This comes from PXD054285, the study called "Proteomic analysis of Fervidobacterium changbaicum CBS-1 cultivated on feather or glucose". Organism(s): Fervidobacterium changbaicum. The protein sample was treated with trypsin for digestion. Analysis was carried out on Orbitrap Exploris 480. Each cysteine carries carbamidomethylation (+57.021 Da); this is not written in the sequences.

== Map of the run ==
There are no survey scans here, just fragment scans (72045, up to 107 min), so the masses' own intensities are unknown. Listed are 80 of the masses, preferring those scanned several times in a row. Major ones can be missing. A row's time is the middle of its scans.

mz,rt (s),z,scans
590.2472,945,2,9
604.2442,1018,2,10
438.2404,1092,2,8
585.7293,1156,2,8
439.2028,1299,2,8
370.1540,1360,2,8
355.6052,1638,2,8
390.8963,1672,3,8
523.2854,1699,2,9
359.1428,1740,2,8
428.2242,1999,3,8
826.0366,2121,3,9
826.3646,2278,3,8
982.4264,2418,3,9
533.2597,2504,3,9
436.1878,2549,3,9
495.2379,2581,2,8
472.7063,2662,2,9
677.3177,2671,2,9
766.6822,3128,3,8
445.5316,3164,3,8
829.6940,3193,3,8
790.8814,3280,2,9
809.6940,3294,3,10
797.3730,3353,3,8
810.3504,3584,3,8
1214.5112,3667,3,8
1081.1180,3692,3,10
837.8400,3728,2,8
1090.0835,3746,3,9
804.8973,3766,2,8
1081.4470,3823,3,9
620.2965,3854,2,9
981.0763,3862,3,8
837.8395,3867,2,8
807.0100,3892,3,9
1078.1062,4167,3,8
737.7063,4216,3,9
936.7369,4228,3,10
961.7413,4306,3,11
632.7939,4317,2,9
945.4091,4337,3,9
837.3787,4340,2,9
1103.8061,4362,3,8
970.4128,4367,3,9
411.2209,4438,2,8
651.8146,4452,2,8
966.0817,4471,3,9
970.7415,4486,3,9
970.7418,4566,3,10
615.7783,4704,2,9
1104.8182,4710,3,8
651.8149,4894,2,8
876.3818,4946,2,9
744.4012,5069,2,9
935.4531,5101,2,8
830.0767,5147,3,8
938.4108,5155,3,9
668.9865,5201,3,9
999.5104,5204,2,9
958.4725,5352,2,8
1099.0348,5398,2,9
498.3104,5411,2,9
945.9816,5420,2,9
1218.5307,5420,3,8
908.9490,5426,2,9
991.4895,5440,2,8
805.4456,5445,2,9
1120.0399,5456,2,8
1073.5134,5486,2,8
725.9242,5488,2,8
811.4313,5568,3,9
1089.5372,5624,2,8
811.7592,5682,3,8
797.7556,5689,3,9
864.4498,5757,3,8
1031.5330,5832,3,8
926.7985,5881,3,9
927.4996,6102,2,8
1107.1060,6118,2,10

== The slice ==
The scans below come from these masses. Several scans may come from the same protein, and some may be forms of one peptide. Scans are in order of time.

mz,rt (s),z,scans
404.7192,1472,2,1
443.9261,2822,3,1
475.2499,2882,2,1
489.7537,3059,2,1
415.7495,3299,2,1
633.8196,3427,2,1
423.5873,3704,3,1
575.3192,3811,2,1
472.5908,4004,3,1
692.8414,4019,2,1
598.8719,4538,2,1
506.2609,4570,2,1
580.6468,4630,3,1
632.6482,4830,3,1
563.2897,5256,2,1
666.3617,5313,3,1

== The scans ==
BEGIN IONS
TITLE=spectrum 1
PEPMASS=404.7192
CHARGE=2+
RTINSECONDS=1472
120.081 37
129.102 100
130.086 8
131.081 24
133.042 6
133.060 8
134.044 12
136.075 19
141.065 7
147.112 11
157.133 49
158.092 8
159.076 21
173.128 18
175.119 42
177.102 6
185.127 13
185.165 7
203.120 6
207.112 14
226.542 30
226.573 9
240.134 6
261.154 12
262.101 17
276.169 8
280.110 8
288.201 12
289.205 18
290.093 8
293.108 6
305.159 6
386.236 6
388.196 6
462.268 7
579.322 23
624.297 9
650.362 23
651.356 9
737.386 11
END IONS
Top candidate: ASAGTVFR (secure, 98%)
Source protein: 23S rRNA (Guanosine(2251)-2'-O)-methyltransferase RlmB (CBS1_03910, A0ABX5QRF9)
Peaks accounted for: 175.119 [y1+], 579.322 [y5+], 650.362 [y6+], 737.386 [y7+], 159.076 [b2+], 158.092 [y1-NH3+], 305.159 [y2-NH3+], 141.065 [b2-H2O+], 131.081 [a2+], 120.081 [Imm-F]

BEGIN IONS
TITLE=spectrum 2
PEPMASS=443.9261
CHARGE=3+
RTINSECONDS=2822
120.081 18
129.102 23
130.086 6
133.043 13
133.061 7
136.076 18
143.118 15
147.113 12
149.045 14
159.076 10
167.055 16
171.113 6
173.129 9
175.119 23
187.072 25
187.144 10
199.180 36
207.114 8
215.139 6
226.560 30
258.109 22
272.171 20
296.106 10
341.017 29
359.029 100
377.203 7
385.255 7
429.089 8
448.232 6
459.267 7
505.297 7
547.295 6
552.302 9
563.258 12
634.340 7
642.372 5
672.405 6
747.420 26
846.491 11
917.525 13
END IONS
Top candidate: LIGEAVLEKTEK (secure, 99%)
Source protein: RNA methyltransferase (CBS1_01375, A0ABX5QQ10)
Peaks accounted for: 147.113 [y1+], 377.203 [y3+], 505.297 [y4+], 634.340 [y5+], 747.420 [y6+], 846.491 [y7+], 917.525 [y8+], 459.267 [y8++], 552.302 [y10++], 129.102 [y1-H2O+], 130.086 [y1-NH3+], 199.180 [a2+], 258.109 [internal-GEA]

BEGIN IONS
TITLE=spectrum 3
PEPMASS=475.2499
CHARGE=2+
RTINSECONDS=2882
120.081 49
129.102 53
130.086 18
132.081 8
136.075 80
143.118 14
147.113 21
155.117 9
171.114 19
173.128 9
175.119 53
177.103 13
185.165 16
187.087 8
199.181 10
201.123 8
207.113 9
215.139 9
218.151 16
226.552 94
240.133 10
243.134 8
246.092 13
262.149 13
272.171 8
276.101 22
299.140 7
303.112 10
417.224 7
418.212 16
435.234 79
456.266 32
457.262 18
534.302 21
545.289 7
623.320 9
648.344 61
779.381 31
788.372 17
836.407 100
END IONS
Top candidate: LGMNVPYR (secure, 99%)
Source protein: PHP domain-containing protein (CBS1_01260, A0ABX5QPY0)
Peaks accounted for: 175.119 [y1+], 435.234 [y3+], 534.302 [y4+], 648.344 [y5+], 779.381 [y6+], 836.407 [y7+], 171.114 [b2+], 417.224 [y3-H2O+], 418.212 [y3-NH3+], 143.118 [a2+], 246.092 [internal-MN], 303.112 [internal-GMN], 136.075 [Imm-Y]

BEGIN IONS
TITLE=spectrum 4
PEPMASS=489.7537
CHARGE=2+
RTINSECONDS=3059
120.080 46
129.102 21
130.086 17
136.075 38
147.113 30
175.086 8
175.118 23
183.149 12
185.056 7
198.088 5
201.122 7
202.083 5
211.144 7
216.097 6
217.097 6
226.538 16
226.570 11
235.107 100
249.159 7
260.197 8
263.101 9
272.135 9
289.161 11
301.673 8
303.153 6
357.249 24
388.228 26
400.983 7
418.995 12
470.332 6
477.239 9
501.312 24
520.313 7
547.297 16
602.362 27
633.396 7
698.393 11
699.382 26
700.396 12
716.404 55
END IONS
Top candidate: DFNTLVNR (secure, 99%)
Peaks accounted for: 175.118 [y1+], 289.161 [y2+], 388.228 [y3+], 501.312 [y4+], 602.362 [y5+], 716.404 [y6+], 263.101 [b2+], 272.135 [y2-NH3+], 698.393 [y6-H2O+], 699.382 [y6-NH3+], 235.107 [a2+], 198.088 [internal-NT-H2O], 216.097 [internal-NT], 120.080 [Imm-F]

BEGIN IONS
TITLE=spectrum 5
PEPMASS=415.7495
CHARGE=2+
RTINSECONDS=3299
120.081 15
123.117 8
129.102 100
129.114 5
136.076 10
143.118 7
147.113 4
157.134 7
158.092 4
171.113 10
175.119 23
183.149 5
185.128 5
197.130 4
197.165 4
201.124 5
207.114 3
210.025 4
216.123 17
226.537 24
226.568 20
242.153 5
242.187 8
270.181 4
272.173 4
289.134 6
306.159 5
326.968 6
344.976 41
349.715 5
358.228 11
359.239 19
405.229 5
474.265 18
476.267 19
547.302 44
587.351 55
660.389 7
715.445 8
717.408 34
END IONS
Top candidate: LGIAAVMR (secure, 99%)
Peaks accounted for: 175.119 [y1+], 306.159 [y2+], 405.229 [y3+], 476.267 [y4+], 547.302 [y5+], 660.389 [y6+], 717.408 [y7+], 171.113 [b2+], 158.092 [y1-NH3+], 289.134 [y2-NH3+], 143.118 [a2+], 129.114 [Imm-R]

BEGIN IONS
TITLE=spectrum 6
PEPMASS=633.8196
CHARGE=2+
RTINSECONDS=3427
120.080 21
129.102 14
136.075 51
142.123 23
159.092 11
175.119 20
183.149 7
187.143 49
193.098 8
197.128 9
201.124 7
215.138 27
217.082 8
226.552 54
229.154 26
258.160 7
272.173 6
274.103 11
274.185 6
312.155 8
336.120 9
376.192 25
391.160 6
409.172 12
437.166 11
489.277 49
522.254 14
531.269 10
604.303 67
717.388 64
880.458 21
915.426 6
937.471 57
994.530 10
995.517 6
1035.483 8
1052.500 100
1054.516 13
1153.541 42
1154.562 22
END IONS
Top candidate: ITDGYIDLSGGR (secure, 99%)
Source protein: Mpv17 / PMP22 family protein (CBS1_00065, A0ABX5QPC9)
Peaks accounted for: 175.119 [y1+], 376.192 [y4+], 489.277 [y5+], 604.303 [y6+], 717.388 [y7+], 880.458 [y8+], 937.471 [y9+], 1052.500 [y10+], 1153.541 [y11+], 215.138 [b2+], 1035.483 [b10+], 197.128 [b2-H2O+], 312.155 [b3-H2O+], 187.143 [a2+], 201.124 [internal-LS], 217.082 [internal-TD], 274.103 [internal-TDG], 336.120 [internal-DGY], 437.166 [internal-TDGY], 136.075 [Imm-Y]

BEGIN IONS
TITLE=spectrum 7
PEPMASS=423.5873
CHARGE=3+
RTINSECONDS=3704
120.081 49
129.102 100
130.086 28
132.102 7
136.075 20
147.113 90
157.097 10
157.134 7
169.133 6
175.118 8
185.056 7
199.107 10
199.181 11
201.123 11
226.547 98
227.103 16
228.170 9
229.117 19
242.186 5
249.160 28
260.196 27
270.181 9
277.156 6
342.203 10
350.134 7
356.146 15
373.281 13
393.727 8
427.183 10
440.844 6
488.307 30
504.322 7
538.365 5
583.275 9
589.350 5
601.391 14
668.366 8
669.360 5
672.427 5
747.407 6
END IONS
Top candidate: LKPEEAIDLIK (secure, 99%)
Source protein: PHP domain-containing protein (CBS1_01260, A0ABX5QPY0)
Peaks accounted for: 147.113 [y1+], 260.196 [y2+], 373.281 [y3+], 488.307 [y4+], 601.391 [y5+], 672.427 [y6+], 242.186 [b2+], 668.366 [b6+], 129.102 [y1-H2O+], 130.086 [y1-NH3+], 342.203 [internal-IDL], 356.146 [internal-PEE], 427.183 [internal-PEEA]

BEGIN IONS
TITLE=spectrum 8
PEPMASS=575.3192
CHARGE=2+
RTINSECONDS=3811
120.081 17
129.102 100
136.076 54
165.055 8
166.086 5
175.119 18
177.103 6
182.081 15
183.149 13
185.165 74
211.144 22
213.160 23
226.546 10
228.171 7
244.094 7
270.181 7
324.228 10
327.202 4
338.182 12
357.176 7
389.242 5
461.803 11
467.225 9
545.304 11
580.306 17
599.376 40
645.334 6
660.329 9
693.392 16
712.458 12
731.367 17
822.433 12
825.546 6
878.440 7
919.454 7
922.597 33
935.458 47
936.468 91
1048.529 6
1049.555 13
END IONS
Top candidate: VLNELIEYR picked at isotope +1 (secure, 99%)
Source protein: PHP domain-containing protein (CBS1_01260, A0ABX5QPY0)
Peaks accounted for: 175.119 [y1+], 338.182 [y2+], 467.225 [y3+], 580.306 [y4+], 693.392 [y5+], 822.433 [y6+], 936.468 [y7+], 1049.555 [y8+], 213.160 [b2+], 327.202 [b3+], 919.454 [y7-NH3+], 185.165 [a2+], 244.094 [internal-NE], 357.176 [internal-LNE], 136.076 [Imm-Y]

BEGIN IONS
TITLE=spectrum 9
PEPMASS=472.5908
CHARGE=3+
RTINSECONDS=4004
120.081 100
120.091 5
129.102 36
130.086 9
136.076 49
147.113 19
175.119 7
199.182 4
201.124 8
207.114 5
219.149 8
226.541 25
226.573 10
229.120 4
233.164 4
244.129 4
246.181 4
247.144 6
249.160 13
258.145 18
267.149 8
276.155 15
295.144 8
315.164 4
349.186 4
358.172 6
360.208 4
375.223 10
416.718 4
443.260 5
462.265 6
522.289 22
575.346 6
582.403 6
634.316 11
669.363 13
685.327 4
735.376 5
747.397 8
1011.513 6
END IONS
Top candidate: YLKDGGLFFVEK (secure, 99%)
Source protein: PHP domain-containing protein (CBS1_01260, A0ABX5QPY0)
Peaks accounted for: 147.113 [y1+], 276.155 [y2+], 375.223 [y3+], 522.289 [y4+], 669.363 [y5+], 1011.513 [y9+], 634.316 [b6+], 747.397 [b7+], 129.102 [y1-H2O+], 130.086 [y1-NH3+], 258.145 [y2-H2O+], 249.160 [a2+], 201.124 [internal-VE-CO], 219.149 [internal-FV-CO], 229.120 [internal-VE], 244.129 [internal-KD], 247.144 [internal-FV], 267.149 [internal-FF-CO], 295.144 [internal-FF], 358.172 [internal-KDGG], 120.081 [Imm-F], 136.076 [Imm-Y]

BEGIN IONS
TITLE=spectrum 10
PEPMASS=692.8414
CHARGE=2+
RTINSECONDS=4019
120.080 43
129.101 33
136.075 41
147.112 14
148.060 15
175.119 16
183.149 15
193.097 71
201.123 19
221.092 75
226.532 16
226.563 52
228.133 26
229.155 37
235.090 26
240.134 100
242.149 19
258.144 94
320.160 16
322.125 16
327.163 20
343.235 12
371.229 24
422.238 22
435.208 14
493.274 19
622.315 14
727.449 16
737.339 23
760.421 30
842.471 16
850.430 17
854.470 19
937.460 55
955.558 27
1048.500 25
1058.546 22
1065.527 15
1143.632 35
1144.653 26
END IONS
Top candidate: GYVQSLDEAFQK (secure, 99%)
Source protein: PHP domain-containing protein (CBS1_01260, A0ABX5QPY0)
Peaks accounted for: 147.112 [y1+], 422.238 [y3+], 493.274 [y4+], 622.315 [y5+], 737.339 [y6+], 850.430 [y7+], 937.460 [y8+], 1065.527 [y9+], 221.092 [b2+], 320.160 [b3+], 129.101 [y1-H2O+], 258.144 [y2-NH3+], 1048.500 [y9-NH3+], 193.097 [a2+], 201.123 [internal-SL], 228.133 [internal-VQ], 120.080 [Imm-F], 136.075 [Imm-Y]

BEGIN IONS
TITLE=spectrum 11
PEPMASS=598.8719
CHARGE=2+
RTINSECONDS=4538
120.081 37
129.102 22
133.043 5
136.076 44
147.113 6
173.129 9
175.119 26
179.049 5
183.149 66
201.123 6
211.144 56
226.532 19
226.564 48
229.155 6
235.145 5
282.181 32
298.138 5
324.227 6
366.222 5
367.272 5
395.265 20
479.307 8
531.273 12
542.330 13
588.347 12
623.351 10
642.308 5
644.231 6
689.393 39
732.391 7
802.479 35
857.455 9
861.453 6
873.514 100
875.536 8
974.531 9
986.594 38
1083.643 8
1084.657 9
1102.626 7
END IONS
Top candidate: IPIAITVNLSR (secure, 99%)
Source protein: 23S rRNA (Guanosine(2251)-2'-O)-methyltransferase RlmB (CBS1_03910, A0ABX5QRF9)
Peaks accounted for: 175.119 [y1+], 588.347 [y5+], 689.393 [y6+], 802.479 [y7+], 873.514 [y8+], 986.594 [y9+], 1083.643 [y10+], 542.330 [y10++], 211.144 [b2+], 324.227 [b3+], 395.265 [b4+], 183.149 [a2+], 367.272 [a4+], 173.129 [internal-TV-CO], 201.123 [internal-TV], 282.181 [internal-PIA]

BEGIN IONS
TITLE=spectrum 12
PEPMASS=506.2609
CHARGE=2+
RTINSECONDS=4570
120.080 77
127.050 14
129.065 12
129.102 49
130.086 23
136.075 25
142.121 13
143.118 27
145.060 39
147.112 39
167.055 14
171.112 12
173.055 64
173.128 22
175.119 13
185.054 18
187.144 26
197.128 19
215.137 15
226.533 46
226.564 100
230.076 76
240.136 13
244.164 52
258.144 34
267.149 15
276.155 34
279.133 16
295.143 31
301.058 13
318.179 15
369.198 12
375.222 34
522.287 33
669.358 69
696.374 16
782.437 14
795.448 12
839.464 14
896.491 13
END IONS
Against scan 9, the neutral mass is about 404.24 Da lighter. The peaks in common include scan 9's y1+, y2+, y3+, y4+ and y5+. Shifted by that mass: that scan's b6+ to 230.076 (b3+ here).
Top candidate: DGGLFFVEK (secure, 99%)
Source protein: PHP domain-containing protein (CBS1_01260, A0ABX5QPY0)
Peaks accounted for: 147.112 [y1+], 276.155 [y2+], 375.222 [y3+], 522.287 [y4+], 669.358 [y5+], 782.437 [y6+], 839.464 [y7+], 896.491 [y8+], 173.055 [b2+], 230.076 [b3+], 129.102 [y1-H2O+], 130.086 [y1-NH3+], 258.144 [y2-H2O+], 145.060 [a2+], 143.118 [internal-GL-CO], 171.112 [internal-GL], 267.149 [internal-FF-CO], 295.143 [internal-FF], 318.179 [internal-GLF], 120.080 [Imm-F]

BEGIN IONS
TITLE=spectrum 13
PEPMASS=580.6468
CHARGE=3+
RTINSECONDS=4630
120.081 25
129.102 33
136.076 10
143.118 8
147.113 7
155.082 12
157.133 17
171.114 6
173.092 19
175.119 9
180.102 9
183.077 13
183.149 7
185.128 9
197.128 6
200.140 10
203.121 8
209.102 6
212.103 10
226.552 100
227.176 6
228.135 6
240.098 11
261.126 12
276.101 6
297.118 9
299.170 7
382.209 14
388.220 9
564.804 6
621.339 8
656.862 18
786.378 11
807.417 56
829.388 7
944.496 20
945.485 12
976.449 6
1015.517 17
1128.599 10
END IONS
Top candidate: EAGGIAILAHPYQMLR (probable, 90%)
Source protein: PHP domain-containing protein (CBS1_01260, A0ABX5QPY0)
Peaks accounted for: 175.119 [y1+], 807.417 [y6+], 1015.517 [y8+], 1128.599 [y9+], 564.804 [y9++], 621.339 [y10++], 656.862 [y11++], 183.077 [b2-H2O+], 240.098 [b3-H2O+], 297.118 [b4-H2O+], 173.092 [a2+], 228.135 [internal-GGI], 299.170 [internal-AGGI], 136.076 [Imm-Y]

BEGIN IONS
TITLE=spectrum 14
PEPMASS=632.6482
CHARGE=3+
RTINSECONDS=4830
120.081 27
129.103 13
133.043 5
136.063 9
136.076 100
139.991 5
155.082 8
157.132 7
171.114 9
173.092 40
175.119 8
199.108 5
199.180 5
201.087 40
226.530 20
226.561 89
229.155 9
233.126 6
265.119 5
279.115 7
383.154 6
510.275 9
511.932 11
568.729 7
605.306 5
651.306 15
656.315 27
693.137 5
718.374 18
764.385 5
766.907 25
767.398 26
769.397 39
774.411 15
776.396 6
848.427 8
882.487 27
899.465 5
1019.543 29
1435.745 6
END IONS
Top candidate: AEYPTDSLHILGYNFR (secure, 99%)
Source protein: PHP domain-containing protein (CBS1_01260, A0ABX5QPY0)
Peaks accounted for: 175.119 [y1+], 656.315 [y5+], 769.397 [y6+], 882.487 [y7+], 1019.543 [y8+], 510.275 [y8++], 1435.745 [y12+], 718.374 [y12++], 766.907 [y13++], 848.427 [y14++], 201.087 [b2+], 173.092 [a2+], 171.114 [internal-LG], 199.108 [internal-PT], 651.306 [internal-PTDSLH], 120.081 [Imm-F], 136.076 [Imm-Y]

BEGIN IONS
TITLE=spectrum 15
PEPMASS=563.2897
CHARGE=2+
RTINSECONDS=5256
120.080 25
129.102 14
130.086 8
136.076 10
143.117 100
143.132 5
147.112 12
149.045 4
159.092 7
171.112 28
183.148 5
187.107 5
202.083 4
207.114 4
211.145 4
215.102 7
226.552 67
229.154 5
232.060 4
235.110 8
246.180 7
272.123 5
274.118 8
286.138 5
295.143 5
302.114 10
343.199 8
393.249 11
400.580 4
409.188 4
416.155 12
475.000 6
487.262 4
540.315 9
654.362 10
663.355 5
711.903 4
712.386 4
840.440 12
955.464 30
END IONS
Top candidate: AVDWNFFVK (secure, 99%)
Source protein: Mpv17 / PMP22 family protein (CBS1_00065, A0ABX5QPC9)
Peaks accounted for: 147.112 [y1+], 246.180 [y2+], 393.249 [y3+], 540.315 [y4+], 654.362 [y5+], 840.440 [y6+], 955.464 [y7+], 171.112 [b2+], 286.138 [b3+], 129.102 [y1-H2O+], 130.086 [y1-NH3+], 229.154 [y2-NH3+], 143.117 [a2+], 187.107 [internal-VD-CO], 215.102 [internal-VD], 274.118 [internal-DW-CO], 295.143 [internal-FF], 302.114 [internal-DW], 409.188 [internal-NFF], 416.155 [internal-DWN], 120.080 [Imm-F], 159.092 [Imm-W]

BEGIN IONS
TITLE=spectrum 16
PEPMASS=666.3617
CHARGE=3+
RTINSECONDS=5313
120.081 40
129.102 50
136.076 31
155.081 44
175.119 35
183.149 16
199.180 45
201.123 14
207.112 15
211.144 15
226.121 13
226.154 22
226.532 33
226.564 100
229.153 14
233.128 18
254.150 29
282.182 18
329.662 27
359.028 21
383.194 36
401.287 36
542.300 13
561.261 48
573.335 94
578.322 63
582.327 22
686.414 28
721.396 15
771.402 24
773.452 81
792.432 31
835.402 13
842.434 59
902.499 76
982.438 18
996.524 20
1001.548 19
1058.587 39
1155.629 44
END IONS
Top candidate: DGKPYPIAPGVESLGDLIR (secure, 99%)
Source protein: PHP domain-containing protein (CBS1_01260, A0ABX5QPY0)
Peaks accounted for: 175.119 [y1+], 401.287 [y3+], 573.335 [y5+], 686.414 [y6+], 773.452 [y7+], 902.499 [y8+], 1001.548 [y9+], 1058.587 [y10+], 1155.629 [y11+], 578.322 [y11++], 561.261 [b5+], 329.662 [b6++], 771.402 [b7+], 842.434 [b8+], 996.524 [b10+], 155.081 [internal-PG], 183.149 [internal-PI-CO], 201.123 [internal-SL], 211.144 [internal-PI], 226.154 [internal-KP], 254.150 [internal-PGV], 282.182 [internal-PIA], 383.194 [internal-PGVE], 542.300 [internal-PYPIA], 136.076 [Imm-Y]

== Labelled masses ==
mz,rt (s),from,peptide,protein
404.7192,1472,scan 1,ASAGTVFR,23S rRNA (Guanosine(2251)-2'-O)-methyltransferase RlmB (A0ABX5QRF9)
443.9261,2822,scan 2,LIGEAVLEKTEK,RNA methyltransferase (A0ABX5QQ10)
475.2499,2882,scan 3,LGMNVPYR,PHP domain-containing protein (A0ABX5QPY0)
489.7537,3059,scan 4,DFNTLVNR,-
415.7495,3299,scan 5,LGIAAVMR,-
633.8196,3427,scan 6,ITDGYIDLSGGR,Mpv17 / PMP22 family protein (A0ABX5QPC9)
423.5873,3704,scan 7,LKPEEAIDLIK,PHP domain-containing protein (A0ABX5QPY0)
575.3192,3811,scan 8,VLNELIEYR picked at isotope +1,PHP domain-containing protein (A0ABX5QPY0)
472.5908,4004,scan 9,YLKDGGLFFVEK,PHP domain-containing protein (A0ABX5QPY0)
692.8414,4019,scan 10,GYVQSLDEAFQK,PHP domain-containing protein (A0ABX5QPY0)
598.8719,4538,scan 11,IPIAITVNLSR,23S rRNA (Guanosine(2251)-2'-O)-methyltransferase RlmB (A0ABX5QRF9)
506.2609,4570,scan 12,DGGLFFVEK,PHP domain-containing protein (A0ABX5QPY0)
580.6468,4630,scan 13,EAGGIAILAHPYQMLR,PHP domain-containing protein (A0ABX5QPY0)
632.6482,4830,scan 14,AEYPTDSLHILGYNFR,PHP domain-containing protein (A0ABX5QPY0)
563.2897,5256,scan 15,AVDWNFFVK,Mpv17 / PMP22 family protein (A0ABX5QPC9)
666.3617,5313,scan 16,DGKPYPIAPGVESLGDLIR,PHP domain-containing protein (A0ABX5QPY0)

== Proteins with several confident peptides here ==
- Scans 1 and 11: 2 peptides of 23S rRNA (Guanosine(2251)-2'-O)-methyltransferase RlmB (CBS1_03910, A0ABX5QRF9). These scans cover residues 131-149 of its 235 residues.
- Scans 3, 7, 8, 9, 10, 12, 13, 14 and 16: 9 peptides of PHP domain-containing protein (CBS1_01260, A0ABX5QPY0). These scans cover residues 67-82, 90-98, 143-166, 169-214 and 266-273 of its 283 residues.
- Scans 6 and 15: 2 peptides of Mpv17 / PMP22 family protein (CBS1_00065, A0ABX5QPC9). These scans cover residues 153-164 and 179-187 of its 240 residues.